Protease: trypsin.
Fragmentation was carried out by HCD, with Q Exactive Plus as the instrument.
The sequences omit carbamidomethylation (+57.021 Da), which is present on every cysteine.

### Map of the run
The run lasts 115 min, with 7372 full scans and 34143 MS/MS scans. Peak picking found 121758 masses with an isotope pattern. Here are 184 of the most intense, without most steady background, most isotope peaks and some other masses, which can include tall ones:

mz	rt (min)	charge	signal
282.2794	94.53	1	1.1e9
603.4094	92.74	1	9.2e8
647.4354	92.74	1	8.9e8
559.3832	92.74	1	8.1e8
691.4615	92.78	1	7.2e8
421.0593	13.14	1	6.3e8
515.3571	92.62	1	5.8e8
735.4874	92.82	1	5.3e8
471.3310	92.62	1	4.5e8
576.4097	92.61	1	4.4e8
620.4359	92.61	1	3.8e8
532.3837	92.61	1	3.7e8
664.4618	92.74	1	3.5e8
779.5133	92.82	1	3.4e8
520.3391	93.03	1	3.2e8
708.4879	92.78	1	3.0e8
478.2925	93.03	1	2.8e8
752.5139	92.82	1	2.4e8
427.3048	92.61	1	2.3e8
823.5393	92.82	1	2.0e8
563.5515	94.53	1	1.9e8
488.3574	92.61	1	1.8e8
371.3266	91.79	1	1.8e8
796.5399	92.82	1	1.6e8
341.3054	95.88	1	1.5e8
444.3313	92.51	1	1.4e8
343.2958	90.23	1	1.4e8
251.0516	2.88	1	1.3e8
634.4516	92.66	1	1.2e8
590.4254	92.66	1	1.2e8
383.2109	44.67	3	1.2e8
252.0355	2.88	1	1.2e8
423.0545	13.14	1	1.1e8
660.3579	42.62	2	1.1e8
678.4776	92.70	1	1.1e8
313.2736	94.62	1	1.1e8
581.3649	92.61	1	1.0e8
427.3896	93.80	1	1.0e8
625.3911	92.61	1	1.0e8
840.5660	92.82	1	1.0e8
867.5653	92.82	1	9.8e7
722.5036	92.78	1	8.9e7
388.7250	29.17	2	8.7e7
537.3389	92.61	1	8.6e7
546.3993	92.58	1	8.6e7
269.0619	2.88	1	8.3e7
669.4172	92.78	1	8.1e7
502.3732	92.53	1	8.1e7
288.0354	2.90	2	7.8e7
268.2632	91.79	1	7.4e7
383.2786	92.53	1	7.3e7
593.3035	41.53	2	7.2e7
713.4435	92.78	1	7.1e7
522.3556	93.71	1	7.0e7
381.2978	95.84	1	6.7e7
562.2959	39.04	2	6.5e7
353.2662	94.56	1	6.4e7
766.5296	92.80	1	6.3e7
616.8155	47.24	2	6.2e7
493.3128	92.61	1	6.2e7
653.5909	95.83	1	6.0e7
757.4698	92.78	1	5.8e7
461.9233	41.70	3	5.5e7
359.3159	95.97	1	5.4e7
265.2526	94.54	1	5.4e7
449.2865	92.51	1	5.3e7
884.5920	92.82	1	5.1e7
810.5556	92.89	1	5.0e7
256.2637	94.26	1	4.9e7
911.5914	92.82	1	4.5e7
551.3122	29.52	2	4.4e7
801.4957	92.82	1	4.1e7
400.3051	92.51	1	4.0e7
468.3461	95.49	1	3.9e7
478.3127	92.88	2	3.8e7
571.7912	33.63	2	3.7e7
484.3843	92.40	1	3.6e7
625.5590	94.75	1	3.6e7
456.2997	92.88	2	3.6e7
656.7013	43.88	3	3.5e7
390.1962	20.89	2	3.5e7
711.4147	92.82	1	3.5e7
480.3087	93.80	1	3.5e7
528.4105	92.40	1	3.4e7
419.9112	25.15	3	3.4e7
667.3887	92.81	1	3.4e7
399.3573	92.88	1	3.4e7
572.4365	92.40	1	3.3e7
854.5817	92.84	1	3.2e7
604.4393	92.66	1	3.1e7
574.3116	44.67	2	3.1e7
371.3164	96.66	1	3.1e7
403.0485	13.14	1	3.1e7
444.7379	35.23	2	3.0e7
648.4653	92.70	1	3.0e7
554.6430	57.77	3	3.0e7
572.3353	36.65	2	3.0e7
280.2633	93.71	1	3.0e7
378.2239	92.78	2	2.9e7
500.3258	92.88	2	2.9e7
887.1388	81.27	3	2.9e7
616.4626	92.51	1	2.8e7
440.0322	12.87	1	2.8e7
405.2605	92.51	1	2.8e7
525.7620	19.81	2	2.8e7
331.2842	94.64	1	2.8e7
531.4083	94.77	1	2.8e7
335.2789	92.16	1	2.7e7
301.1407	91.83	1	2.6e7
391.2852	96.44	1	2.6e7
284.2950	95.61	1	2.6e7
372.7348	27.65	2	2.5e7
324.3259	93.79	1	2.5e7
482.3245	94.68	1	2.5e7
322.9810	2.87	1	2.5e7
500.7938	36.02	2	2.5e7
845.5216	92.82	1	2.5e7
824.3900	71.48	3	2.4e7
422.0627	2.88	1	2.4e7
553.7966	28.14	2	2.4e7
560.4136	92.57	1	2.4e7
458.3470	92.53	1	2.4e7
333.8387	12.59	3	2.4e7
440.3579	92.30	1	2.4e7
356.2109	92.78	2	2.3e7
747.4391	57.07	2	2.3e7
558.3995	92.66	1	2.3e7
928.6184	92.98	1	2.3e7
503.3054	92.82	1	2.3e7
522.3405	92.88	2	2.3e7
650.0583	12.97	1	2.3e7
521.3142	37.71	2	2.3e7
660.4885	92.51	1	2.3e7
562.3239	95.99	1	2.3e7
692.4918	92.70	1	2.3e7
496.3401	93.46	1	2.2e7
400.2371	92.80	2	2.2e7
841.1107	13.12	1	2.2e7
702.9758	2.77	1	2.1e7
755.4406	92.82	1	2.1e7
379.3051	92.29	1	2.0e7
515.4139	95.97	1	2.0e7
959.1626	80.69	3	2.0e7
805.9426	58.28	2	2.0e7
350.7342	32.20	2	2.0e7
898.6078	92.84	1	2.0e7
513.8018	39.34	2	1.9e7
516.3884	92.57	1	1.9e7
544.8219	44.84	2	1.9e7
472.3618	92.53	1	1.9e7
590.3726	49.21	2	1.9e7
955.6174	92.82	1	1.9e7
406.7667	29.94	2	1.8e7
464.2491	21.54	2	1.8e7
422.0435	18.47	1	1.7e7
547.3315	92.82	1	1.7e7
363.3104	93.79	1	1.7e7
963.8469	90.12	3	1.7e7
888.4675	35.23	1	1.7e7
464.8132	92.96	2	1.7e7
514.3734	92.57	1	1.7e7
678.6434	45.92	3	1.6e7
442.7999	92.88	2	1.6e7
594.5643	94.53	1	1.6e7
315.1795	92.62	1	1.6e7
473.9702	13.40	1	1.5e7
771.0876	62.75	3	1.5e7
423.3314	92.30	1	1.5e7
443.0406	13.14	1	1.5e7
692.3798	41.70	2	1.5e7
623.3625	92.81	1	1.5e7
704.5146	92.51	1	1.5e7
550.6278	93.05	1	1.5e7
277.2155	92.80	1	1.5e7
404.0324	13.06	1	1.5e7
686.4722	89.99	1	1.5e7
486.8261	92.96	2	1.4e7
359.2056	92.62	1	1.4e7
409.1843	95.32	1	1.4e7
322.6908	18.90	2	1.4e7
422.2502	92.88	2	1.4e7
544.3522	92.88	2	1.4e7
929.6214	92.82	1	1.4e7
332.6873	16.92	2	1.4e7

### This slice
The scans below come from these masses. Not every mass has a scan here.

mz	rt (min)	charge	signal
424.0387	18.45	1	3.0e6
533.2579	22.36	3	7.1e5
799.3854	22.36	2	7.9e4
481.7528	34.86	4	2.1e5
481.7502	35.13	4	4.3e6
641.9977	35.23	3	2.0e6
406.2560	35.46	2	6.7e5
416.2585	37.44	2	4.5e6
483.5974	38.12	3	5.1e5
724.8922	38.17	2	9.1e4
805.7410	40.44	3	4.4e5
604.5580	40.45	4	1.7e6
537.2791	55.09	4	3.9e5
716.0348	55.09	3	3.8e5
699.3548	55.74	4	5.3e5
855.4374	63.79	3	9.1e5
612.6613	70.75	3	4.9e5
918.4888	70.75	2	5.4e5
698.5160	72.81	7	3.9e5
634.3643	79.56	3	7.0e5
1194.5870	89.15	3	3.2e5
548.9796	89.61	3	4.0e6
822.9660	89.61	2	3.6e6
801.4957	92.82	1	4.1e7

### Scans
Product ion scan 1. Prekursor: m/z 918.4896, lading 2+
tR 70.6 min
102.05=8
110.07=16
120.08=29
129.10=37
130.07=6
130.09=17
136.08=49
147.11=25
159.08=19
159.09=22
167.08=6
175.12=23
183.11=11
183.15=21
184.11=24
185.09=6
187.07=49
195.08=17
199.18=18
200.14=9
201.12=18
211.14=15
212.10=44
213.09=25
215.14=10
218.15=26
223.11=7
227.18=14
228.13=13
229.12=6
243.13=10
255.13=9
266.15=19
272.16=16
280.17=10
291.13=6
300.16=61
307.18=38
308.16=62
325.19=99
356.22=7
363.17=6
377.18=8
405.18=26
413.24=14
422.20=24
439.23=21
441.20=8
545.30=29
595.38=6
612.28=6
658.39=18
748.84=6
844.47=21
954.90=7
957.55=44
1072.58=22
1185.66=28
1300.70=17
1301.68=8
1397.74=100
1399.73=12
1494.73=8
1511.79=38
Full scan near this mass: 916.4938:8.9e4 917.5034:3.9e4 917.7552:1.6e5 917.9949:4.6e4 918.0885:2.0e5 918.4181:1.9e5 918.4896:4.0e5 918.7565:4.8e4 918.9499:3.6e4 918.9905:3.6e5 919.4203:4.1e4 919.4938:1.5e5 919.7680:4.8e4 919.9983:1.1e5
Sequences that fit: {"NPINPDIDLWIGALER": 0.99}
Annotated peaks:
102.05=8 "imm E"
110.07=16 "?"
120.08=29 "?"
129.10=37 "?"
130.07=6 "?"
130.09=17 "?"
136.08=49 "?"
147.11=25 "?"
159.08=19 "?"
159.09=22 "imm W"
167.08=6 "?"
175.12=23 "y1"
183.11=11 "?"
183.15=21 "int. PI-CO"
184.11=24 "a2"
185.09=6 "int. PD-CO"
187.07=49 "?"
195.08=17 "b2-NH3"
199.18=18 "?"
200.14=9 "int. IN-CO"
201.12=18 "int. DI-CO"
211.14=15 "int. PI"
212.10=44 "b2"
213.09=25 "int. PD"
215.14=10 "int. LE-CO"
218.15=26 "?"
223.11=7 "?"
227.18=14 "?"
228.13=13 "int. IN"
229.12=6 "int. DI"
243.13=10 "int. LE"
255.13=9 "?"
266.15=19 "?"
272.16=16 "?"
280.17=10 "?"
291.13=6 "?"
300.16=61 "?"
307.18=38 "b3-H2O"
308.16=62 "b3-NH3"
325.19=99 "b3"
356.22=7 "?"
363.17=6 "?"
377.18=8 "?"
405.18=26 "?"
413.24=14 "?"
422.20=24 "b4-NH3"
439.23=21 "b4"
441.20=8 "int. PDID"
545.30=29 "y5"
595.38=6 "?"
612.28=6 "?"
658.39=18 "y6"
748.84=6 "?"
844.47=21 "y7"
954.90=7 "?"
957.55=44 "y8"
1072.58=22 "y9"
1185.66=28 "y10"
1300.70=17 "?"
1301.68=8 "?"
1397.74=100 "y12"
1399.73=12 "?"
1494.73=8 "?"
1511.79=38 "y13"

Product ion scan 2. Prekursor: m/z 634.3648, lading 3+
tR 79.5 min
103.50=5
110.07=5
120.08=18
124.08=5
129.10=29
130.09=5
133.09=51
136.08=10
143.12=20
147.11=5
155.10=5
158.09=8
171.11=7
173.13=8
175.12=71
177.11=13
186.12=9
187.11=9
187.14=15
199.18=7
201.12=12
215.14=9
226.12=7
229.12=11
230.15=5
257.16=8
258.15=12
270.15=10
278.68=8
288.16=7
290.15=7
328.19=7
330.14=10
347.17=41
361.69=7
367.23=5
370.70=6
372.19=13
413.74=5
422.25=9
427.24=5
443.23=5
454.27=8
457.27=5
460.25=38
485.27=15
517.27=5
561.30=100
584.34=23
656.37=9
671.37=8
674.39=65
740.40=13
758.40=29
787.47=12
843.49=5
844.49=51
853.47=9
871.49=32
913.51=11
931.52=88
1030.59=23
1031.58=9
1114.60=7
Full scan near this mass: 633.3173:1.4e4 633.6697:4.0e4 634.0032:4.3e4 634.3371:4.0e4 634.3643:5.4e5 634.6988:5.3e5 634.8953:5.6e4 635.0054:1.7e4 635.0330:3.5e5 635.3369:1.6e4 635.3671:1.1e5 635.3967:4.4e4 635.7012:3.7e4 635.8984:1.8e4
Sequences that fit: unknown

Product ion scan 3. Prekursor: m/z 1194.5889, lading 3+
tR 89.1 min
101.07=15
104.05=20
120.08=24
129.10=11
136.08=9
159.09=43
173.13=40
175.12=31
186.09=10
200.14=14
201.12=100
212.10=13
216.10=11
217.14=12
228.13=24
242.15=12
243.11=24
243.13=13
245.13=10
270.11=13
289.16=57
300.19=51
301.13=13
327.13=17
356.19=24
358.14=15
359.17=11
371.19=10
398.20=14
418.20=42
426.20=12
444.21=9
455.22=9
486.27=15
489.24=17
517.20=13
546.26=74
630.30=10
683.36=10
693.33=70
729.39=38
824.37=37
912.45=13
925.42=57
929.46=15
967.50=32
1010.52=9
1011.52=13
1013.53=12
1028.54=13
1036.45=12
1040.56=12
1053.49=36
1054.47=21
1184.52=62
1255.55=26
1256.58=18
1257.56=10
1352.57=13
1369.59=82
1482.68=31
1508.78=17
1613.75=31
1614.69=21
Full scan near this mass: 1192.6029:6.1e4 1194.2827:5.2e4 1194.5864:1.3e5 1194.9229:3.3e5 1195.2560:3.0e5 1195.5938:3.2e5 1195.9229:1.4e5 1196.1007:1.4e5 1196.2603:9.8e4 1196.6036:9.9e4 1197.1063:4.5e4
Sequences that fit: not identified

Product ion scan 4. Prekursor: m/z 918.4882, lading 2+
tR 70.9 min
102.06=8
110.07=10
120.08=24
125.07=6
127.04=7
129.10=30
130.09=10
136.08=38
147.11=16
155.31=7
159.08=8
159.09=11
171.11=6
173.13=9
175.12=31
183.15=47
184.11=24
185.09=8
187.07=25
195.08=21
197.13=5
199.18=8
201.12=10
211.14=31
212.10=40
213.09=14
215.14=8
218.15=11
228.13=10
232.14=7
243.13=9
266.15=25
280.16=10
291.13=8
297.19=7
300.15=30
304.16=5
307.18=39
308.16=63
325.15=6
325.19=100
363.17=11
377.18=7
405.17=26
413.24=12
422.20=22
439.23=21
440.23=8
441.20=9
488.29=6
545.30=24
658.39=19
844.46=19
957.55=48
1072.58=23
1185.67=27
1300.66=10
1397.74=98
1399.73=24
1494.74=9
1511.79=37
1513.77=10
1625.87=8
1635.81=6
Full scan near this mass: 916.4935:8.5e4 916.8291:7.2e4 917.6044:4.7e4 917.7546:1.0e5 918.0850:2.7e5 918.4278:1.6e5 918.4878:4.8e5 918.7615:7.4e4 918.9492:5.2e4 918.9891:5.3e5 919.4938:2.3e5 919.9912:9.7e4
The same precursor as scan 1 and at about the same time. Recurring here: scan 1's y5, y6, y7, y8, y9, y10, y12 and y13.
Sequences that fit: {"NPINPDIDLWIGALER": 0.99}
Annotated peaks:
102.06=8 "imm E"
110.07=10 "?"
120.08=24 "?"
125.07=6 "?"
127.04=7 "?"
129.10=30 "?"
130.09=10 "?"
136.08=38 "?"
147.11=16 "?"
155.31=7 "?"
159.08=8 "?"
159.09=11 "imm W"
171.11=6 "int. IG"
173.13=9 "?"
175.12=31 "y1"
183.15=47 "int. PI-CO"
184.11=24 "a2"
185.09=8 "int. PD-CO"
187.07=25 "?"
195.08=21 "b2-NH3"
197.13=5 "?"
199.18=8 "?"
201.12=10 "?"
211.14=31 "int. PI"
212.10=40 "b2"
213.09=14 "int. PD"
215.14=8 "int. LE-CO"
218.15=11 "?"
228.13=10 "int. IN"
232.14=7 "?"
243.13=9 "int. LE"
266.15=25 "?"
280.16=10 "?"
291.13=8 "?"
297.19=7 "a3"
300.15=30 "?"
304.16=5 "y2"
307.18=39 "b3-H2O"
308.16=63 "b3-NH3"
325.15=6 "?"
325.19=100 "b3"
363.17=11 "?"
377.18=7 "?"
405.17=26 "?"
413.24=12 "?"
422.20=22 "b4-NH3"
439.23=21 "b4"
440.23=8 "?"
441.20=9 "int. PDID"
488.29=6 "y4"
545.30=24 "y5"
658.39=19 "y6"
844.46=19 "y7"
957.55=48 "y8"
1072.58=23 "y9"
1185.67=27 "y10"
1300.66=10 "?"
1397.74=98 "y12"
1399.73=24 "?"
1494.74=9 "?"
1511.79=37 "y13"
1513.77=10 "?"
1625.87=8 "?"
1635.81=6 "?"

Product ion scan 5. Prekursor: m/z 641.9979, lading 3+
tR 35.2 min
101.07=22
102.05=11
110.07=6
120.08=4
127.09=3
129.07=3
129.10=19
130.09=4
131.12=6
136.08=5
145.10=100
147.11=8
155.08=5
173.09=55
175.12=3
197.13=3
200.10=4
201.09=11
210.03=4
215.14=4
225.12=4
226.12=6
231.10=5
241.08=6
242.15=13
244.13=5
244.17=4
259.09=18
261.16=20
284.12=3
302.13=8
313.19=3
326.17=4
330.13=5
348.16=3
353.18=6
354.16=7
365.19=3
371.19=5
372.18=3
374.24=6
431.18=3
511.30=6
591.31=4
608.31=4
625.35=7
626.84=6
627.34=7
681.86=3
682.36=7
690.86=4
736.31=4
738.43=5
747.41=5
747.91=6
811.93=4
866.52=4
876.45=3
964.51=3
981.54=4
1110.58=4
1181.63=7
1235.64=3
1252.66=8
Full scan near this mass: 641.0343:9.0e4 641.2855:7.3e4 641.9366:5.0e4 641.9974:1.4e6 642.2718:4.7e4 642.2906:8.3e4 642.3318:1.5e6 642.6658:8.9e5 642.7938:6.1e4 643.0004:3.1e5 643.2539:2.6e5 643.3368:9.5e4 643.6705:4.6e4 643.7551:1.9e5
Sequences that fit: no peptide assigned

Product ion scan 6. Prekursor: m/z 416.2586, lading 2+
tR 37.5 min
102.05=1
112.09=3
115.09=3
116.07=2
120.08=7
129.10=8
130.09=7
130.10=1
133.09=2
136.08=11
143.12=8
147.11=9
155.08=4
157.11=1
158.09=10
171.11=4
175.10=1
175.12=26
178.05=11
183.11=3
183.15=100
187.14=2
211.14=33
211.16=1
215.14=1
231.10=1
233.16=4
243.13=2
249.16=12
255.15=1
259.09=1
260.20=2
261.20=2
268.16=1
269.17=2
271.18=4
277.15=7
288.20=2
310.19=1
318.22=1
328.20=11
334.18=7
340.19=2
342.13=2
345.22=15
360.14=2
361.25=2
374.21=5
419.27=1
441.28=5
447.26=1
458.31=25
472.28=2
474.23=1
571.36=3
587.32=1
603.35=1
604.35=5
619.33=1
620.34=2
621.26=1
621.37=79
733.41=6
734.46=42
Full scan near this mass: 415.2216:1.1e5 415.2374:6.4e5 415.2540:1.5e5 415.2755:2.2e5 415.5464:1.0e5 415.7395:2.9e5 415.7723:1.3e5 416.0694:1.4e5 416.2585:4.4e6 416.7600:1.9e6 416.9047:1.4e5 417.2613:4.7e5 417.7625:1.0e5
Sequences that fit: {"IPYAVIR": 0.60, "PIYAVIR": 0.10}
Annotated peaks (top candidate):
102.05=1 "?"
112.09=3 "imm R-NH3"
115.09=3 "?"
116.07=2 "?"
120.08=7 "?"
129.10=8 "?"
130.09=7 "?"
130.10=1 "?"
133.09=2 "?"
136.08=11 "imm Y"
143.12=8 "int. AV-CO"
147.11=9 "?"
155.08=4 "?"
157.11=1 "y1-H2O"
158.09=10 "y1-NH3"
171.11=4 "int. AV"
175.10=1 "?"
175.12=26 "y1"
178.05=11 "?"
183.11=3 "?"
183.15=100 "a2"
187.14=2 "?"
211.14=33 "b2"
211.16=1 "?"
215.14=1 "?"
231.10=1 "?"
233.16=4 "?"
243.13=2 "?"
249.16=12 "?"
255.15=1 "?"
259.09=1 "?"
260.20=2 "?"
261.20=2 "?"
268.16=1 "?"
269.17=2 "?"
271.18=4 "y2-NH3"
277.15=7 "?"
288.20=2 "y2"
310.19=1 "?"
318.22=1 "?"
328.20=11 "?"
334.18=7 "int. YAV"
340.19=2 "?"
342.13=2 "?"
345.22=15 "?"
360.14=2 "?"
361.25=2 "?"
374.21=5 "b3"
419.27=1 "?"
441.28=5 "y4-NH3"
447.26=1 "int. YAVI"
458.31=25 "y4"
472.28=2 "?"
474.23=1 "?"
571.36=3 "?"
587.32=1 "?"
603.35=1 "?"
604.35=5 "y5-NH3"
619.33=1 "?"
620.34=2 "?"
621.26=1 "?"
621.37=79 "y5"
733.41=6 "?"
734.46=42 "?"

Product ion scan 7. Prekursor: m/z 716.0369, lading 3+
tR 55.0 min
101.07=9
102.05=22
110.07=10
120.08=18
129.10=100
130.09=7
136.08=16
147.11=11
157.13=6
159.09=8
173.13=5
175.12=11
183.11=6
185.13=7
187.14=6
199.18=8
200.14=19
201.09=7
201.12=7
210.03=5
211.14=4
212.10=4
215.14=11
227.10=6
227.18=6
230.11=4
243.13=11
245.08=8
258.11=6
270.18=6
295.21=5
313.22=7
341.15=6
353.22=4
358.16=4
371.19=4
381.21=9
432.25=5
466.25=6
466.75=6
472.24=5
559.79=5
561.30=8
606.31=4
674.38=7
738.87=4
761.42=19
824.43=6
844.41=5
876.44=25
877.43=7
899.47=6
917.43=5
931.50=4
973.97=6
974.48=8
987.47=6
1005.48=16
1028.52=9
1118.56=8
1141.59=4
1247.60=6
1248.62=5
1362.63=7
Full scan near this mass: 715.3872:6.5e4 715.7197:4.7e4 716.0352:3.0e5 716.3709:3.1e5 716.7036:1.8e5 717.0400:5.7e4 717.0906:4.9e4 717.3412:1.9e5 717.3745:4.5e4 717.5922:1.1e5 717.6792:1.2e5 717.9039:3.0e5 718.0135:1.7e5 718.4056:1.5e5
Sequences that fit: {"AKLEQTLDELEDSLEREK": 0.99}
Annotated peaks:
101.07=9 "imm Q"
102.05=22 "imm E"
110.07=10 "?"
120.08=18 "?"
129.10=100 "y1-H2O"
130.09=7 "y1-NH3"
136.08=16 "?"
147.11=11 "y1"
157.13=6 "?"
159.09=8 "?"
173.13=5 "?"
175.12=11 "?"
183.11=6 "b2-NH3"
185.13=7 "?"
187.14=6 "?"
199.18=8 "?"
200.14=19 "b2"
201.09=7 "?"
201.12=7 "?"
210.03=5 "?"
211.14=4 "?"
212.10=4 "?"
215.14=11 "?"
227.10=6 "?"
227.18=6 "?"
230.11=4 "?"
243.13=11 "?"
245.08=8 "?"
258.11=6 "?"
270.18=6 "?"
295.21=5 "b3-H2O"
313.22=7 "b3"
341.15=6 "?"
353.22=4 "?"
358.16=4 "int. LDE"
371.19=4 "int. LEQ"
381.21=9 "y6^2"
432.25=5 "y3"
466.25=6 "?"
466.75=6 "?"
472.24=5 "int. LEQT"
559.79=5 "y9^2"
561.30=8 "y4"
606.31=4 "?"
674.38=7 "y5"
738.87=4 "?"
761.42=19 "y6"
824.43=6 "?"
844.41=5 "y14-NH3^2"
876.44=25 "y7"
877.43=7 "?"
899.47=6 "b8"
917.43=5 "y15^2"
931.50=4 "?"
973.97=6 "y16^2"
974.48=8 "y16^2 M+1"
987.47=6 "y8-H2O"
1005.48=16 "y8"
1028.52=9 "b9"
1118.56=8 "y9"
1141.59=4 "b10"
1247.60=6 "y10"
1248.62=5 "?"
1362.63=7 "y11"

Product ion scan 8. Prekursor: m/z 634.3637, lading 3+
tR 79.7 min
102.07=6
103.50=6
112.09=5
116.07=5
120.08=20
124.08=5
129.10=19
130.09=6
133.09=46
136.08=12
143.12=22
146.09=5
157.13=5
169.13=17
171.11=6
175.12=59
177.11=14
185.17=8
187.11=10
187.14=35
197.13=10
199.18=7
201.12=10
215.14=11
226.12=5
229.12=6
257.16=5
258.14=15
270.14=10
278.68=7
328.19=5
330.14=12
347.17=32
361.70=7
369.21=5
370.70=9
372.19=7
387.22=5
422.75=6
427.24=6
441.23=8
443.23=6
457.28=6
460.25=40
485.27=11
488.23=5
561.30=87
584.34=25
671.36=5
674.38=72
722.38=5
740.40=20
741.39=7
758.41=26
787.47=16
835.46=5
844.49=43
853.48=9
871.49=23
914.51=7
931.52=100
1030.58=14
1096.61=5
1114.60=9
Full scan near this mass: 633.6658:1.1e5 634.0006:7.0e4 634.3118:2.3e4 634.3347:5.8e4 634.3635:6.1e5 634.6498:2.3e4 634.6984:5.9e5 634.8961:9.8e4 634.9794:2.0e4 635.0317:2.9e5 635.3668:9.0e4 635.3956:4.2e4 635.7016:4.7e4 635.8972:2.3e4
Sequences that fit: no reliable match

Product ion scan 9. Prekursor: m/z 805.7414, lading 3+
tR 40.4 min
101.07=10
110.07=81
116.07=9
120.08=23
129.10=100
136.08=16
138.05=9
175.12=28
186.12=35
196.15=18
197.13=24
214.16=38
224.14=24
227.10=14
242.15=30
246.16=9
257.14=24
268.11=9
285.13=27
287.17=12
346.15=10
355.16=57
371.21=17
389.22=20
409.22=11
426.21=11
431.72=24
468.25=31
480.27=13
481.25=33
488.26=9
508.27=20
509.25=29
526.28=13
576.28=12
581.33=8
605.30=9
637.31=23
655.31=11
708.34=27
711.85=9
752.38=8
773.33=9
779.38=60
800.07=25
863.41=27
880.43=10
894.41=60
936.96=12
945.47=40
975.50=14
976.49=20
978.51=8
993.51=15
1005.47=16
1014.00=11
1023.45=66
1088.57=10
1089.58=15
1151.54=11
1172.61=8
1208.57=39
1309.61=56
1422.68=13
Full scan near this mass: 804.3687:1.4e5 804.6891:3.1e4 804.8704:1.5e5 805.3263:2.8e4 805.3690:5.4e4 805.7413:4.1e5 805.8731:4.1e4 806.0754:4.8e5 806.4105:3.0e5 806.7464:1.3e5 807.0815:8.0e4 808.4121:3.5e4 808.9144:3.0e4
Sequences that fit: {"QLFHPEQLITGKEDAANNYAR": 0.99}
Annotated peaks:
101.07=10 "a1"
110.07=81 "imm H"
116.07=9 "?"
120.08=23 "imm F"
129.10=100 "?"
136.08=16 "imm Y"
138.05=9 "?"
175.12=28 "y1"
186.12=35 "int. GK"
196.15=18 "?"
197.13=24 "?"
214.16=38 "a2"
224.14=24 "b2-H2O"
227.10=14 "int. PE"
242.15=30 "b2"
246.16=9 "y2"
257.14=24 "int. FH-CO"
268.11=9 "?"
285.13=27 "int. FH"
287.17=12 "int. TGK"
346.15=10 "?"
355.16=57 "int. PEQ"
371.21=17 "b3-H2O"
389.22=20 "b3"
409.22=11 "y3"
426.21=11 "?"
431.72=24 "b7-H2O^2"
468.25=31 "int. PEQL"
480.27=13 "?"
481.25=33 "?"
488.26=9 "b8-H2O^2"
508.27=20 "b4-H2O"
509.25=29 "b4-NH3"
526.28=13 "b4"
576.28=12 "y10^2"
581.33=8 "int. PEQLI"
605.30=9 "?"
637.31=23 "y5"
655.31=11 "y12^2"
708.34=27 "y6"
711.85=9 "y13^2"
752.38=8 "b6"
773.33=9 "?"
779.38=60 "y7"
800.07=25 "precursor-NH3^3"
863.41=27 "b7-NH3"
880.43=10 "b7"
894.41=60 "y8"
936.96=12 "y17-NH3^2"
945.47=40 "y17^2"
975.50=14 "b8-H2O"
976.49=20 "b8-NH3"
978.51=8 "?"
993.51=15 "b8"
1005.47=16 "?"
1014.00=11 "y18^2"
1023.45=66 "y9"
1088.57=10 "?"
1089.58=15 "b9-NH3"
1151.54=11 "y10"
1172.61=8 "?"
1208.57=39 "y11"
1309.61=56 "y12"
1422.68=13 "y13"

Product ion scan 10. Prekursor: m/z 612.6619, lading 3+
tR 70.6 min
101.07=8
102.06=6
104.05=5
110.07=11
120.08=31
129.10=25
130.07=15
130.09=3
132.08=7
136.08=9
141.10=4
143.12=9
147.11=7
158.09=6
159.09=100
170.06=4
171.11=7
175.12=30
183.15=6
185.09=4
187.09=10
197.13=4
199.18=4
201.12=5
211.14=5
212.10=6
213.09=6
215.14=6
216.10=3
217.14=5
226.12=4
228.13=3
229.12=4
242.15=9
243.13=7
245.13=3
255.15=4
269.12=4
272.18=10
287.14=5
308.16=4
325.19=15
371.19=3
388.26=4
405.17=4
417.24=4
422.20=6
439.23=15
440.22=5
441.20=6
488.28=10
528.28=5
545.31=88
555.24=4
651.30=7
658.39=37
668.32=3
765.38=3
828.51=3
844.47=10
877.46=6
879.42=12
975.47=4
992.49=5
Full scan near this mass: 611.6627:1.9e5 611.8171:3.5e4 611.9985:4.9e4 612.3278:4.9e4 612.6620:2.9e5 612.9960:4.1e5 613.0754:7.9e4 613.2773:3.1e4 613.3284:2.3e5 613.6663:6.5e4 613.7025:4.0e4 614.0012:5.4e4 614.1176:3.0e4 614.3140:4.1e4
The same neutral mass as scan 1, in a different charge state and at about the same time. The peaks in common include that scan's b2, b3, b4, y1, y5, y6 and y7.
Sequences that fit: {"NPINPDIDLWIGALER": 0.99}
Annotated peaks:
101.07=8 "?"
102.06=6 "imm E"
104.05=5 "?"
110.07=11 "?"
120.08=31 "?"
129.10=25 "?"
130.07=15 "?"
130.09=3 "?"
132.08=7 "?"
136.08=9 "?"
141.10=4 "?"
143.12=9 "int. IG-CO"
147.11=7 "?"
158.09=6 "y1-NH3"
159.09=100 "imm W"
170.06=4 "?"
171.11=7 "int. IG"
175.12=30 "y1"
183.15=6 "int. PI-CO"
185.09=4 "int. PD-CO"
187.09=10 "?"
197.13=4 "?"
199.18=4 "?"
201.12=5 "int. DI-CO"
211.14=5 "int. PI"
212.10=6 "b2"
213.09=6 "int. PD"
215.14=6 "int. LE-CO"
216.10=3 "?"
217.14=5 "?"
226.12=4 "?"
228.13=3 "int. IN"
229.12=4 "int. DI"
242.15=9 "int. IGA"
243.13=7 "int. LE"
245.13=3 "?"
255.15=4 "?"
269.12=4 "?"
272.18=10 "?"
287.14=5 "y2-NH3"
308.16=4 "b3-NH3"
325.19=15 "b3"
371.19=3 "int. GALE"
388.26=4 "?"
405.17=4 "?"
417.24=4 "y3"
422.20=6 "b4-NH3"
439.23=15 "b4"
440.22=5 "?"
441.20=6 "int. PDID"
488.28=10 "y4"
528.28=5 "y5-NH3"
545.31=88 "y5"
555.24=4 "?"
651.30=7 "b6"
658.39=37 "y6"
668.32=3 "?"
765.38=3 "?"
828.51=3 "?"
844.47=10 "y7"
877.46=6 "?"
879.42=12 "b8"
975.47=4 "b9-NH3"
992.49=5 "b9"

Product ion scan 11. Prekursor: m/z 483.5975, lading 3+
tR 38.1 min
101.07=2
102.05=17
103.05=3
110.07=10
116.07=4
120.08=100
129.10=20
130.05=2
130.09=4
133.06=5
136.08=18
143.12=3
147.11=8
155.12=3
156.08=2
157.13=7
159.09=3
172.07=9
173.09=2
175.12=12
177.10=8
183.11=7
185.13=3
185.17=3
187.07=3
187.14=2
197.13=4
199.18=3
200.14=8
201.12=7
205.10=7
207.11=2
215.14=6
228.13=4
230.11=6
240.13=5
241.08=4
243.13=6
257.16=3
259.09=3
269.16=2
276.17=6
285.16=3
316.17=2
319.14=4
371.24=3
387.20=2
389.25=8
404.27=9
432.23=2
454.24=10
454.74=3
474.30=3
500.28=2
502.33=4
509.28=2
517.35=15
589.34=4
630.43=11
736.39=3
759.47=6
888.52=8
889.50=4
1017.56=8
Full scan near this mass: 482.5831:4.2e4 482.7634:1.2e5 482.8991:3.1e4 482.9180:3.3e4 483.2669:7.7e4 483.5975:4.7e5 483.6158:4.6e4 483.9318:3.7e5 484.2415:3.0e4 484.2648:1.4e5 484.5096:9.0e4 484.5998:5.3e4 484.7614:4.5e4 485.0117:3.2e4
Sequences that fit: {"FGNIEEEIITRK": 0.99}
Annotated peaks:
101.07=2 "?"
102.05=17 "imm E"
103.05=3 "?"
110.07=10 "?"
116.07=4 "?"
120.08=100 "imm F"
129.10=20 "y1-H2O"
130.05=2 "?"
130.09=4 "y1-NH3"
133.06=5 "?"
136.08=18 "?"
143.12=3 "?"
147.11=8 "y1"
155.12=3 "?"
156.08=2 "?"
157.13=7 "?"
159.09=3 "?"
172.07=9 "int. GN"
173.09=2 "?"
175.12=12 "?"
177.10=8 "a2"
183.11=7 "?"
185.13=3 "?"
185.17=3 "?"
187.07=3 "?"
187.14=2 "int. IT-CO"
197.13=4 "int. IT-H2O"
199.18=3 "?"
200.14=8 "int. NI-CO"
201.12=7 "?"
205.10=7 "b2"
207.11=2 "?"
215.14=6 "int. IT"
228.13=4 "int. NI"
230.11=6 "?"
240.13=5 "?"
241.08=4 "int. EE-H2O"
243.13=6 "int. IE"
257.16=3 "?"
259.09=3 "int. EE"
269.16=2 "?"
276.17=6 "?"
285.16=3 "int. GNI"
316.17=2 "?"
319.14=4 "b3"
371.24=3 "y6-H2O^2"
387.20=2 "?"
389.25=8 "?"
404.27=9 "y3"
432.23=2 "b4"
454.24=10 "?"
454.74=3 "?"
474.30=3 "?"
500.28=2 "y8-H2O^2"
502.33=4 "?"
509.28=2 "y8^2"
517.35=15 "y4"
589.34=4 "?"
630.43=11 "y5"
736.39=3 "?"
759.47=6 "y6"
888.52=8 "y7"
889.50=4 "?"
1017.56=8 "y8"

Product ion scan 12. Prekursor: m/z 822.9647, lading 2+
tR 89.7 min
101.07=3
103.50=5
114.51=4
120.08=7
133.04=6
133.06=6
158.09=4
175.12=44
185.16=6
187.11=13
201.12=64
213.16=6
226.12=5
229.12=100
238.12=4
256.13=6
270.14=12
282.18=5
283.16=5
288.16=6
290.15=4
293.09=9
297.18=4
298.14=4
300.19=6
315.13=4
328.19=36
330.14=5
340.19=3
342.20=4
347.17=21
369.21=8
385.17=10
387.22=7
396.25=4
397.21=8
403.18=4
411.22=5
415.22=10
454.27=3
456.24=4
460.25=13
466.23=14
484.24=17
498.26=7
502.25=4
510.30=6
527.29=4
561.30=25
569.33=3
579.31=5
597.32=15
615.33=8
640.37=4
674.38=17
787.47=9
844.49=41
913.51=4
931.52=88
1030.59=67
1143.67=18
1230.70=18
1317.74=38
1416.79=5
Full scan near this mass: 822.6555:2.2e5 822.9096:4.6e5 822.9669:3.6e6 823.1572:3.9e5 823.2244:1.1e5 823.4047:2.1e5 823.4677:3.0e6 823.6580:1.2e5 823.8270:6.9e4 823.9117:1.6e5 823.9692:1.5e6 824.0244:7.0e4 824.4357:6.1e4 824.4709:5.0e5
Sequences that fit: unidentified

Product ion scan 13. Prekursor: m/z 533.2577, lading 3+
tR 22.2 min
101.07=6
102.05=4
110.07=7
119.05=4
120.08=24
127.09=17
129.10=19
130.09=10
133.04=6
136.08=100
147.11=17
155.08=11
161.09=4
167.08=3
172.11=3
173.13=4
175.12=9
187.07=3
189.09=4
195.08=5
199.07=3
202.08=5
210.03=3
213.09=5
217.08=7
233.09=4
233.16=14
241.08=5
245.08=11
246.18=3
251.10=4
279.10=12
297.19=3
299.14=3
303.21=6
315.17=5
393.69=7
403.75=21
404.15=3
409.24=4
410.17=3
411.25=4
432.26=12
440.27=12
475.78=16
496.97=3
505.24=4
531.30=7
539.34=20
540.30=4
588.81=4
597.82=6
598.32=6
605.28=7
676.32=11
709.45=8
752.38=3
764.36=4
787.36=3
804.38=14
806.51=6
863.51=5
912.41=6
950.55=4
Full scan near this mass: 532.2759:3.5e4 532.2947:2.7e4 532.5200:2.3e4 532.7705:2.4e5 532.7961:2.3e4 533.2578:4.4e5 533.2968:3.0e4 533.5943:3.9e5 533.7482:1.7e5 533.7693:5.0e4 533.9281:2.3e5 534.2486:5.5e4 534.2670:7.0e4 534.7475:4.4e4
Sequences that fit: {"[-17.0265]-QEYDESGPGIVHRK": 0.99}
Annotated peaks:
101.07=6 "imm Q"
102.05=4 "imm E"
110.07=7 "imm H"
119.05=4 "?"
120.08=24 "?"
127.09=17 "int. GP-CO"
129.10=19 "y1-H2O"
130.09=10 "y1-NH3"
133.04=6 "?"
136.08=100 "imm Y"
147.11=17 "y1"
155.08=11 "int. GP"
161.09=4 "?"
167.08=3 "?"
172.11=3 "?"
173.13=4 "?"
175.12=9 "?"
187.07=3 "?"
189.09=4 "int. ES-CO"
195.08=5 "?"
199.07=3 "int. ES-H2O"
202.08=5 "?"
210.03=3 "?"
213.09=5 "a2"
217.08=7 "int. ES"
233.09=4 "?"
233.16=14 "?"
241.08=5 "b2"
245.08=11 "int. DE"
246.18=3 "?"
251.10=4 "int. YD-CO"
279.10=12 "int. YD"
297.19=3 "?"
299.14=3 "int. SGPG"
303.21=6 "y2"
315.17=5 "?"
393.69=7 "?"
403.75=21 "y7^2"
404.15=3 "b3"
409.24=4 "?"
410.17=3 "?"
411.25=4 "?"
432.26=12 "y8^2"
440.27=12 "y3"
475.78=16 "y9^2"
496.97=3 "?"
505.24=4 "?"
531.30=7 "y10-H2O^2"
539.34=20 "y4"
540.30=4 "y10^2"
588.81=4 "y11-H2O^2"
597.82=6 "y11^2"
598.32=6 "y11^2 M+1"
605.28=7 "?"
676.32=11 "?"
709.45=8 "y6"
752.38=3 "?"
764.36=4 "?"
787.36=3 "?"
804.38=14 "?"
806.51=6 "?"
863.51=5 "y8"
912.41=6 "?"
950.55=4 "y9"

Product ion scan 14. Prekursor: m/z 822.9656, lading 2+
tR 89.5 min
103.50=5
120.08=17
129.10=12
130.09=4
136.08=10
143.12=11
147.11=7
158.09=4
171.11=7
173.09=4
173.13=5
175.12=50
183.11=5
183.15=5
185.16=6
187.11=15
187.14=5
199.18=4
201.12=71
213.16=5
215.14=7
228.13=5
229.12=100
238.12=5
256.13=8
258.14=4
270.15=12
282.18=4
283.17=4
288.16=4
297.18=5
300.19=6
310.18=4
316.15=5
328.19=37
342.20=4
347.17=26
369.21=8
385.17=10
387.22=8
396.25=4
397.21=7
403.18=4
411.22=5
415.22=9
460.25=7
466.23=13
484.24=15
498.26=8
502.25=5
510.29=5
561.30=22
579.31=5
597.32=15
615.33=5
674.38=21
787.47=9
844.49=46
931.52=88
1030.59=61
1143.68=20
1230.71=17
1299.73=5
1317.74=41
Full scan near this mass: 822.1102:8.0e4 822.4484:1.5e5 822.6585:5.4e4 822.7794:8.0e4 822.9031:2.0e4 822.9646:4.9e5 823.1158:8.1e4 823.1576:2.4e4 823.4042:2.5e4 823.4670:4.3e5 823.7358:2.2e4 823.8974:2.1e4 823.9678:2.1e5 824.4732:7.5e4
Sequences that fit: no peptide assigned

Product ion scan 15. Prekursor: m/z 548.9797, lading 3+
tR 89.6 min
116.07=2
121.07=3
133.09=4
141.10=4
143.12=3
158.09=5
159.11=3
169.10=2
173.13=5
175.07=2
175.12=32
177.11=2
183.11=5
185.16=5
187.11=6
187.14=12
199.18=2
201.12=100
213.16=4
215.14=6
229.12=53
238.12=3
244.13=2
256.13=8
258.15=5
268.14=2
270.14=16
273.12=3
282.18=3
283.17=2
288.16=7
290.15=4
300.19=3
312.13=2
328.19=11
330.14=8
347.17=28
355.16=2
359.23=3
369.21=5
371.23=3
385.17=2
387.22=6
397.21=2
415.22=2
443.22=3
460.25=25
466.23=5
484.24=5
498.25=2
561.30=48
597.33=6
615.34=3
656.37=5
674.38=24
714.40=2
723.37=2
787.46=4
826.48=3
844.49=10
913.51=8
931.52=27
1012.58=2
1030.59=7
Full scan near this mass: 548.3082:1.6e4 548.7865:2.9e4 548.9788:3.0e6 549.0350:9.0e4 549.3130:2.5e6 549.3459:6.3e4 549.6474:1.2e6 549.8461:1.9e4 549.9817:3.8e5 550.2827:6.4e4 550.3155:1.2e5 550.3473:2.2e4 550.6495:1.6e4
Sequences that fit: no peptide assigned

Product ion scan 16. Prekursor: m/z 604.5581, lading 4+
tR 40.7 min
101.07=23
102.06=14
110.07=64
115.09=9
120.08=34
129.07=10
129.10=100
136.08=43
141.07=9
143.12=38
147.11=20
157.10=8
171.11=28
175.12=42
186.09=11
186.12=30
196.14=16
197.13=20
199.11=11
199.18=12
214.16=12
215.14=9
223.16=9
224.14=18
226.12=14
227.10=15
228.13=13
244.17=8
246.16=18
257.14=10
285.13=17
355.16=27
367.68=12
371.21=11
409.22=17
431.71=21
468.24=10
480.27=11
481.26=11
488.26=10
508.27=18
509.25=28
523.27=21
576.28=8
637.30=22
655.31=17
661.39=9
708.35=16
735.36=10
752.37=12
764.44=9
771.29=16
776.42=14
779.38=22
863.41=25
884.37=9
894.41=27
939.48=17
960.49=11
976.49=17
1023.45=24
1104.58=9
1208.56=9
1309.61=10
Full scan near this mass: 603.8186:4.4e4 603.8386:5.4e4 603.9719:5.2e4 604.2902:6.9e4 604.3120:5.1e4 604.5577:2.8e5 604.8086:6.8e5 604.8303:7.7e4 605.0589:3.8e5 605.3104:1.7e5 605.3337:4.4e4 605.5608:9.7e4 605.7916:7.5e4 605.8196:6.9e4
Same neutral mass as scan 9, at another charge and at about the same time. Shared peaks include scan 9's y6, y7, y8, y9, y10^2, y11, y12 and y12^2.
Sequences that fit: {"QLFHPEQLITGKEDAANNYAR": 0.99}
Annotated peaks:
101.07=23 "a1"
102.06=14 "imm E"
110.07=64 "imm H"
115.09=9 "?"
120.08=34 "imm F"
129.07=10 "?"
129.10=100 "?"
136.08=43 "imm Y"
141.07=9 "?"
143.12=38 "?"
147.11=20 "?"
157.10=8 "?"
171.11=28 "?"
175.12=42 "y1"
186.09=11 "int. AN"
186.12=30 "int. GK"
196.14=16 "?"
197.13=20 "int. IT-H2O"
199.11=11 "int. PE-CO"
199.18=12 "?"
214.16=12 "a2"
215.14=9 "int. IT"
223.16=9 "?"
224.14=18 "b2-H2O"
226.12=14 "?"
227.10=15 "int. PE"
228.13=13 "?"
244.17=8 "?"
246.16=18 "y2"
257.14=10 "int. FH-CO"
285.13=17 "int. FH"
355.16=27 "int. PEQ"
367.68=12 "b6-H2O^2"
371.21=11 "b3-H2O"
409.22=17 "y3"
431.71=21 "b7-H2O^2"
468.24=10 "int. PEQL"
480.27=11 "?"
481.26=11 "?"
488.26=10 "b8-H2O^2"
508.27=18 "b4-H2O"
509.25=28 "b4-NH3"
523.27=21 "y4"
576.28=8 "y10^2"
637.30=22 "y5"
655.31=17 "y12^2"
661.39=9 "?"
708.35=16 "y6"
735.36=10 "?"
752.37=12 "b6"
764.44=9 "?"
771.29=16 "?"
776.42=14 "?"
779.38=22 "y7"
863.41=25 "b7-NH3"
884.37=9 "?"
894.41=27 "y8"
939.48=17 "?"
960.49=11 "?"
976.49=17 "b8-NH3"
1023.45=24 "y9"
1104.58=9 "?"
1208.56=9 "y11"
1309.61=10 "y12"

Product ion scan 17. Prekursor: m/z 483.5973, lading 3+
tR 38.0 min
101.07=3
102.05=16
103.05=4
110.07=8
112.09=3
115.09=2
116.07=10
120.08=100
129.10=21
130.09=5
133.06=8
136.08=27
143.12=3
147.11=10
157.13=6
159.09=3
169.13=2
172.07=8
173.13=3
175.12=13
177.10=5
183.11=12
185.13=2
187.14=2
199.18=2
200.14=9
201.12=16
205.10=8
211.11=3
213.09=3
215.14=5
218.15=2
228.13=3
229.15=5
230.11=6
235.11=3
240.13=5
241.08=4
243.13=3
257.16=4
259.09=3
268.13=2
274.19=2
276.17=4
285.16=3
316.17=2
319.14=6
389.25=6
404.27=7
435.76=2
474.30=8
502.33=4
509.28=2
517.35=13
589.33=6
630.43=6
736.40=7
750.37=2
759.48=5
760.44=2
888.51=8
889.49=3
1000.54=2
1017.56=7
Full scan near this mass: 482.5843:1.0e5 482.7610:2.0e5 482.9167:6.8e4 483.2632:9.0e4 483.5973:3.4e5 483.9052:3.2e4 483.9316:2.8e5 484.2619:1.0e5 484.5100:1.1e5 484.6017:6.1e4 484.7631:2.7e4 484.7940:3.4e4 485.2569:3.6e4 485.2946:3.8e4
Same precursor as scan 11 and at about the same time. The peaks in common include scan 11's y1, y3, y4, y5, y6, y7, y8 and y8^2.
Sequences that fit: {"FGNIEEEIITRK": 0.99}
Annotated peaks:
101.07=3 "?"
102.05=16 "imm E"
103.05=4 "?"
110.07=8 "?"
112.09=3 "imm R-NH3"
115.09=2 "?"
116.07=10 "?"
120.08=100 "imm F"
129.10=21 "y1-H2O"
130.09=5 "y1-NH3"
133.06=8 "?"
136.08=27 "?"
143.12=3 "?"
147.11=10 "y1"
157.13=6 "?"
159.09=3 "?"
169.13=2 "?"
172.07=8 "?"
173.13=3 "?"
175.12=13 "?"
177.10=5 "a2"
183.11=12 "?"
185.13=2 "?"
187.14=2 "?"
199.18=2 "?"
200.14=9 "?"
201.12=16 "?"
205.10=8 "b2"
211.11=3 "?"
213.09=3 "?"
215.14=5 "?"
218.15=2 "?"
228.13=3 "?"
229.15=5 "?"
230.11=6 "?"
235.11=3 "?"
240.13=5 "?"
241.08=4 "?"
243.13=3 "?"
257.16=4 "?"
259.09=3 "?"
268.13=2 "?"
274.19=2 "?"
276.17=4 "?"
285.16=3 "int. GNI"
316.17=2 "?"
319.14=6 "b3"
389.25=6 "?"
404.27=7 "y3"
435.76=2 "y7-H2O^2"
474.30=8 "?"
502.33=4 "?"
509.28=2 "y8^2"
517.35=13 "y4"
589.33=6 "?"
630.43=6 "y5"
736.40=7 "?"
750.37=2 "?"
759.48=5 "y6"
760.44=2 "?"
888.51=8 "y7"
889.49=3 "?"
1000.54=2 "y8-NH3"
1017.56=7 "y8"

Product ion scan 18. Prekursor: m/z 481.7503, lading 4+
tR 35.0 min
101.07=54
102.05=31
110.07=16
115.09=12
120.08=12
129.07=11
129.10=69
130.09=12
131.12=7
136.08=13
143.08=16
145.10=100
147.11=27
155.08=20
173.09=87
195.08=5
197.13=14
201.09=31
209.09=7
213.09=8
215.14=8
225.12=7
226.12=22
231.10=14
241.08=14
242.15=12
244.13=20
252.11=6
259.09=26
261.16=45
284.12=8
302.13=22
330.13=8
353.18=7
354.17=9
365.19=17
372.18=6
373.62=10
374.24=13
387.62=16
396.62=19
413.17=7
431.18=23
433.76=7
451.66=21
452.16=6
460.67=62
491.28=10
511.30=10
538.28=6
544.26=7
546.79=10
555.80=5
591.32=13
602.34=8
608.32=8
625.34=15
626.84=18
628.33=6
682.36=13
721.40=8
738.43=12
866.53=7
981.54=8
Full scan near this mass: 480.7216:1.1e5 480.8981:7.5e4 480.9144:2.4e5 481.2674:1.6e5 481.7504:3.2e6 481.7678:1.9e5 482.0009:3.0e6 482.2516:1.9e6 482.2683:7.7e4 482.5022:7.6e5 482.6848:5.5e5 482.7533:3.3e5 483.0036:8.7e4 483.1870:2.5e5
Sequences that fit: none found

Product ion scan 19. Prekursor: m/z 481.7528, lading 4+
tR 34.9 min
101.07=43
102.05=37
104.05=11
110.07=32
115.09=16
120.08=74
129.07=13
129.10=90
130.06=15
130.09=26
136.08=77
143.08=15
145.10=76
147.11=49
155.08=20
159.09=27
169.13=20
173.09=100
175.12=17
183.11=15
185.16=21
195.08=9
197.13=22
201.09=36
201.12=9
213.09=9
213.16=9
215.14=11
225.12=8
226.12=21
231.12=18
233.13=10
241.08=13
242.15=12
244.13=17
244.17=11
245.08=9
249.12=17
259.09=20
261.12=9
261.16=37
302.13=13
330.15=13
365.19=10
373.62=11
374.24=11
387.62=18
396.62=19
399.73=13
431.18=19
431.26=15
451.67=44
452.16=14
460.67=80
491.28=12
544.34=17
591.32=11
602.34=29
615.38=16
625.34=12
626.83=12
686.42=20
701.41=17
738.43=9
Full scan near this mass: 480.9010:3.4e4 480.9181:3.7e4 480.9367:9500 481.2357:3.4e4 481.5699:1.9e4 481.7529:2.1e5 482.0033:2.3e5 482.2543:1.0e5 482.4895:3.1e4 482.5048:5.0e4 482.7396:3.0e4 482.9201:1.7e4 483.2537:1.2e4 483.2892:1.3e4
Sequences that fit: {"TGE[+14.0157]ELQAAEDKINHLNK": 0.20, "TGEE[+14.0157]LQAAEDKINHLNK": 0.05}
Annotated peaks (top candidate):
101.07=43 "imm Q"
102.05=37 "imm E"
104.05=11 "?"
110.07=32 "imm H"
115.09=16 "?"
120.08=74 "?"
129.07=13 "?"
129.10=90 "y1-H2O"
130.06=15 "?"
130.09=26 "y1-NH3"
136.08=77 "?"
143.08=15 "?"
145.10=76 "?"
147.11=49 "y1"
155.08=20 "?"
159.09=27 "?"
169.13=20 "?"
173.09=100 "?"
175.12=17 "?"
183.11=15 "?"
185.16=21 "?"
195.08=9 "?"
197.13=22 "?"
201.09=36 "?"
201.12=9 "?"
213.09=9 "?"
213.16=9 "?"
215.14=11 "?"
225.12=8 "?"
226.12=21 "?"
231.12=18 "?"
233.13=10 "?"
241.08=13 "?"
242.15=12 "?"
244.13=17 "y2-NH3"
244.17=11 "?"
245.08=9 "?"
249.12=17 "?"
259.09=20 "?"
261.12=9 "?"
261.16=37 "y2"
302.13=13 "b3"
330.15=13 "?"
365.19=10 "?"
373.62=11 "?"
374.24=11 "y3"
387.62=18 "?"
396.62=19 "?"
399.73=13 "?"
431.18=19 "b4"
431.26=15 "?"
451.67=44 "?"
452.16=14 "?"
460.67=80 "?"
491.28=12 "y8^2"
544.34=17 "?"
591.32=11 "y10^2"
602.34=29 "?"
615.38=16 "?"
625.34=12 "y5"
626.83=12 "y11^2"
686.42=20 "?"
701.41=17 "?"
738.43=9 "y6"

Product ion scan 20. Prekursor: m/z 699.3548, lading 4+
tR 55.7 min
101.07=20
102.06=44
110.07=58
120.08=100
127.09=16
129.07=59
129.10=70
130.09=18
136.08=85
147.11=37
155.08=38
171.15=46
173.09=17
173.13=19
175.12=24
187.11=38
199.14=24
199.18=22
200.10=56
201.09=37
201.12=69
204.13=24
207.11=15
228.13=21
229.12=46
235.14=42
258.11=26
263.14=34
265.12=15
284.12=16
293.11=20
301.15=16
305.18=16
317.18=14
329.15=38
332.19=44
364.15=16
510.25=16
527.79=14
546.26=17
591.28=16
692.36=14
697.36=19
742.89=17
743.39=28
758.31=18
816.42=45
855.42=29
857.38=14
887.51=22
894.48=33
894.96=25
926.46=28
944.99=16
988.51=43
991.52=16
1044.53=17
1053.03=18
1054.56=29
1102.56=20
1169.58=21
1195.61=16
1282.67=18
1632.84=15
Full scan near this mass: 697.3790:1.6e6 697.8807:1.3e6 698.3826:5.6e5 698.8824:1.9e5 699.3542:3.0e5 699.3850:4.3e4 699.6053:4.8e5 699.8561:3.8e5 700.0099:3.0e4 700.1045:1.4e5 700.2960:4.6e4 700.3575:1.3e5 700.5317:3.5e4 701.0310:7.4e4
Sequences that fit: {"AGAEYVVESTGVFTTIDKASAHLDGGAK": 0.99}
Annotated peaks:
101.07=20 "a2"
102.06=44 "imm E"
110.07=58 "imm H"
120.08=100 "imm F"
127.09=16 "?"
129.07=59 "b2"
129.10=70 "y1-H2O"
130.09=18 "y1-NH3"
136.08=85 "imm Y"
147.11=37 "y1"
155.08=38 "?"
171.15=46 "int. VV-CO"
173.09=17 "int. AE-CO"
173.13=19 "?"
175.12=24 "?"
187.11=38 "?"
199.14=24 "int. VV"
199.18=22 "?"
200.10=56 "b3"
201.09=37 "int. AE"
201.12=69 "y2-NH3"
204.13=24 "?"
207.11=15 "?"
228.13=21 "?"
229.12=46 "int. VE"
235.14=42 "int. YV-CO"
258.11=26 "int. GAE"
263.14=34 "int. YV"
265.12=15 "int. EY-CO"
284.12=16 "?"
293.11=20 "int. EY"
301.15=16 "a4"
305.18=16 "?"
317.18=14 "?"
329.15=38 "b4"
332.19=44 "y4"
364.15=16 "int. AEY"
510.25=16 "?"
527.79=14 "y11^2"
546.26=17 "?"
591.28=16 "b6"
692.36=14 "y14^2"
697.36=19 "y7"
742.89=17 "y15^2"
743.39=28 "y15^2 M+1"
758.31=18 "?"
816.42=45 "y16^2"
855.42=29 "y9"
857.38=14 "?"
887.51=22 "?"
894.48=33 "y18^2"
894.96=25 "?"
926.46=28 "y10"
944.99=16 "y19^2"
988.51=43 "y20^2"
991.52=16 "?"
1044.53=17 "y21-NH3^2"
1053.03=18 "y21^2"
1054.56=29 "y11"
1102.56=20 "y22^2"
1169.58=21 "y12"
1195.61=16 "?"
1282.67=18 "y13"
1632.84=15 "?"

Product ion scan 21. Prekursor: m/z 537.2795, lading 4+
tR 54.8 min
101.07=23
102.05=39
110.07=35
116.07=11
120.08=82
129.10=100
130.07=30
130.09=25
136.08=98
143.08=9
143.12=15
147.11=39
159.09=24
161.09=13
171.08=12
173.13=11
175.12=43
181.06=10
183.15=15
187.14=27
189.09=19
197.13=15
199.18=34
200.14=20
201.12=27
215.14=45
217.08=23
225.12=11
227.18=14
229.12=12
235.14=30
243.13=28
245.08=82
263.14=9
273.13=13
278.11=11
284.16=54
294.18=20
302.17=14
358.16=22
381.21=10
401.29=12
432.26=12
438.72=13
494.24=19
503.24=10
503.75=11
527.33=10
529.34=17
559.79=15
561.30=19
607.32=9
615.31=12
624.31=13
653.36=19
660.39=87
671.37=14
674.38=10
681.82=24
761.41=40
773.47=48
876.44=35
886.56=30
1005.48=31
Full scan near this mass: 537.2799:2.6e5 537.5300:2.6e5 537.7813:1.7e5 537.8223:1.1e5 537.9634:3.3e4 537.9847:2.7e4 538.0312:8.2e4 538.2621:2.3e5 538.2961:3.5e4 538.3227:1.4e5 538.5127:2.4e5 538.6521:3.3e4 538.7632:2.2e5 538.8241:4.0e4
Same neutral mass as scan 7, at another charge and at about the same time. Shared peaks include that scan's y3, y4, y5, y6, y6^2, y7, y8 and y9^2.
Sequences that fit: {"AKLEQTLDELEDSLEREK": 0.99}
Annotated peaks:
101.07=23 "imm Q"
102.05=39 "imm E"
110.07=35 "?"
116.07=11 "?"
120.08=82 "?"
129.10=100 "y1-H2O"
130.07=30 "?"
130.09=25 "y1-NH3"
136.08=98 "?"
143.08=9 "?"
143.12=15 "?"
147.11=39 "y1"
159.09=24 "?"
161.09=13 "?"
171.08=12 "?"
173.13=11 "?"
175.12=43 "?"
181.06=10 "?"
183.15=15 "?"
187.14=27 "?"
189.09=19 "?"
197.13=15 "?"
199.18=34 "?"
200.14=20 "b2"
201.12=27 "?"
215.14=45 "?"
217.08=23 "?"
225.12=11 "?"
227.18=14 "?"
229.12=12 "?"
235.14=30 "?"
243.13=28 "?"
245.08=82 "?"
263.14=9 "?"
273.13=13 "?"
278.11=11 "?"
284.16=54 "?"
294.18=20 "?"
302.17=14 "?"
358.16=22 "int. LDE"
381.21=10 "y6^2"
401.29=12 "?"
432.26=12 "y3"
438.72=13 "y7^2"
494.24=19 "y8-H2O^2"
503.24=10 "y8^2"
503.75=11 "y8^2 M+1"
527.33=10 "?"
529.34=17 "?"
559.79=15 "y9^2"
561.30=19 "y4"
607.32=9 "?"
615.31=12 "y10-H2O^2"
624.31=13 "y10^2"
653.36=19 "b6-H2O"
660.39=87 "?"
671.37=14 "b6"
674.38=10 "y5"
681.82=24 "y11^2"
761.41=40 "y6"
773.47=48 "?"
876.44=35 "y7"
886.56=30 "?"
1005.48=31 "y8"

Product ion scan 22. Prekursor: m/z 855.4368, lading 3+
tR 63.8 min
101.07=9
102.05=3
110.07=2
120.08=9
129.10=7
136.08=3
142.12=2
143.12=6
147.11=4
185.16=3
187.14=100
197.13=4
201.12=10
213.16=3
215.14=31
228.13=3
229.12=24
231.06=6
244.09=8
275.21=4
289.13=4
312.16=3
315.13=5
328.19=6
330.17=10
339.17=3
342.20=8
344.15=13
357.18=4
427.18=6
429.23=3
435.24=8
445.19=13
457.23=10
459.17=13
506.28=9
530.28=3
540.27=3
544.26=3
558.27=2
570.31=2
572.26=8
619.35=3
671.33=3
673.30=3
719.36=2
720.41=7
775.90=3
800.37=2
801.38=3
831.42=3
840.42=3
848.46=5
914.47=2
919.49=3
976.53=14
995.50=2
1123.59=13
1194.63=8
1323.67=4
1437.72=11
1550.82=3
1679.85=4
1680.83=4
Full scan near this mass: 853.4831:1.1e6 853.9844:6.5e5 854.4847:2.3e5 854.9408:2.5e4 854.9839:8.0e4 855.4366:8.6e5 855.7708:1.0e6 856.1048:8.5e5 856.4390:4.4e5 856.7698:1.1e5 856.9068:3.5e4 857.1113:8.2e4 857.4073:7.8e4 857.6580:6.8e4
Sequences that fit: {"AEAGESKIVELEEELRVVGNNLK with a calcium ion in place of two protons (+37.947 Da); the site is not settled": 0.40}
Annotated peaks:
101.07=9 "?"
102.05=3 "imm E"
110.07=2 "?"
120.08=9 "?"
129.10=7 "y1-H2O"
136.08=3 "?"
142.12=2 "?"
143.12=6 "?"
147.11=4 "y1"
185.16=3 "?"
187.14=100 "?"
197.13=4 "?"
201.12=10 "?"
213.16=3 "?"
215.14=31 "?"
228.13=3 "?"
229.12=24 "?"
231.06=6 "?"
244.09=8 "?"
275.21=4 "?"
289.13=4 "?"
312.16=3 "?"
315.13=5 "?"
328.19=6 "?"
330.17=10 "?"
339.17=3 "?"
342.20=8 "?"
344.15=13 "?"
357.18=4 "?"
427.18=6 "?"
429.23=3 "?"
435.24=8 "?"
445.19=13 "?"
457.23=10 "?"
459.17=13 "?"
506.28=9 "?"
530.28=3 "?"
540.27=3 "?"
544.26=3 "?"
558.27=2 "?"
570.31=2 "?"
572.26=8 "?"
619.35=3 "?"
671.33=3 "?"
673.30=3 "b7"
719.36=2 "y12^2"
720.41=7 "?"
775.90=3 "y13^2"
800.37=2 "?"
801.38=3 "?"
831.42=3 "y14-H2O^2"
840.42=3 "y14^2"
848.46=5 "?"
914.47=2 "?"
919.49=3 "?"
976.53=14 "?"
995.50=2 "?"
1123.59=13 "?"
1194.63=8 "?"
1323.67=4 "?"
1437.72=11 "y12"
1550.82=3 "?"
1679.85=4 "y14"
1680.83=4 "?"

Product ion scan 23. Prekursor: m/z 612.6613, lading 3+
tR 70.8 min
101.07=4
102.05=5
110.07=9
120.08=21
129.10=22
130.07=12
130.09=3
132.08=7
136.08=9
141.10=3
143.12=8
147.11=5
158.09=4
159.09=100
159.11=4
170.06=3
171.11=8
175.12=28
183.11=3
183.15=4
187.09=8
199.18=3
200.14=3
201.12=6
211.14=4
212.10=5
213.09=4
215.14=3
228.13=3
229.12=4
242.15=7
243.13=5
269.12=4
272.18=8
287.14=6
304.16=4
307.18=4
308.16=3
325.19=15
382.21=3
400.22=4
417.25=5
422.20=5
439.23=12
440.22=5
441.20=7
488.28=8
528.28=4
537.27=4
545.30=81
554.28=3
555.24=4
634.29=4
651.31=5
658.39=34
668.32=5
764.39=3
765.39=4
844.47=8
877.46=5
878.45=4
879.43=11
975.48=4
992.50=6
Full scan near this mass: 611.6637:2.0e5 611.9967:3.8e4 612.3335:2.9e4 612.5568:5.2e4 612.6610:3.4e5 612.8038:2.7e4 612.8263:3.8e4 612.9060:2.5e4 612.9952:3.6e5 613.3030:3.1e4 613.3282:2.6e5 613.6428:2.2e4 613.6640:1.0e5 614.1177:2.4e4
The same neutral mass as scan 4, in a different charge state and at about the same time. Shared peaks include scan 4's b3, b4, y1, y2, y4, y5, y6 and y7.
Sequences that fit: {"NPINPDIDLWIGALER": 0.99}
Annotated peaks:
101.07=4 "?"
102.05=5 "imm E"
110.07=9 "?"
120.08=21 "?"
129.10=22 "?"
130.07=12 "?"
130.09=3 "?"
132.08=7 "?"
136.08=9 "?"
141.10=3 "?"
143.12=8 "int. IG-CO"
147.11=5 "?"
158.09=4 "y1-NH3"
159.09=100 "imm W"
159.11=4 "?"
170.06=3 "?"
171.11=8 "int. IG"
175.12=28 "y1"
183.11=3 "?"
183.15=4 "int. PI-CO"
187.09=8 "?"
199.18=3 "?"
200.14=3 "?"
201.12=6 "int. DI-CO"
211.14=4 "int. PI"
212.10=5 "b2"
213.09=4 "int. PD"
215.14=3 "int. LE-CO"
228.13=3 "int. IN"
229.12=4 "int. DI"
242.15=7 "int. IGA"
243.13=5 "int. LE"
269.12=4 "?"
272.18=8 "?"
287.14=6 "y2-NH3"
304.16=4 "y2"
307.18=4 "b3-H2O"
308.16=3 "b3-NH3"
325.19=15 "b3"
382.21=3 "?"
400.22=4 "?"
417.25=5 "y3"
422.20=5 "b4-NH3"
439.23=12 "b4"
440.22=5 "?"
441.20=7 "int. PDID"
488.28=8 "y4"
528.28=4 "y5-NH3"
537.27=4 "int. PINPD"
545.30=81 "y5"
554.28=3 "int. PDIDL"
555.24=4 "?"
634.29=4 "b6-NH3"
651.31=5 "b6"
658.39=34 "y6"
668.32=5 "?"
764.39=3 "b7"
765.39=4 "?"
844.47=8 "y7"
877.46=5 "?"
878.45=4 "?"
879.43=11 "?"
975.48=4 "b9-NH3"
992.50=6 "b9"

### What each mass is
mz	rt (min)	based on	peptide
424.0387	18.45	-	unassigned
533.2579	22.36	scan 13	[-17.0265]-QEYDESGPGIVHRK
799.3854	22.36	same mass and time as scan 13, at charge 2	[-17.0265]-QEYDESGPGIVHRK
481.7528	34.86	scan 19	TGE[+14.0157]ELQAAEDKINHLNK (only a guess)
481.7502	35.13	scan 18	unassigned
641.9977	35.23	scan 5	unassigned
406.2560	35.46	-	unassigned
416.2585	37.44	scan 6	IPYAVIR (uncertain)
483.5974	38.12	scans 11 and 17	FGNIEEEIITRK
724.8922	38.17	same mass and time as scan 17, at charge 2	FGNIEEEIITRK
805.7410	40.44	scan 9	QLFHPEQLITGKEDAANNYAR
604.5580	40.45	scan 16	QLFHPEQLITGKEDAANNYAR
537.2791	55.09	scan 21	AKLEQTLDELEDSLEREK
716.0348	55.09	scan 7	AKLEQTLDELEDSLEREK
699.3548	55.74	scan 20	AGAEYVVESTGVFTTIDKASAHLDGGAK
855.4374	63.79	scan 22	AEAGESKIVELEEELRVVGNNLK with a calcium ion in place of two protons (+37.947 Da); the site is not settled (only a guess)
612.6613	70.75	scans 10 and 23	NPINPDIDLWIGALER
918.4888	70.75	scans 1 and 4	NPINPDIDLWIGALER
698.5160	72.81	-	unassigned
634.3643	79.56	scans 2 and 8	unassigned
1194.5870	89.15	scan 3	unassigned
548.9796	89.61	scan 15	unassigned
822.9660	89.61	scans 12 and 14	unassigned
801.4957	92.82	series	probably an ethoxylated polymer, in a series 44.026 Da apart in neutral mass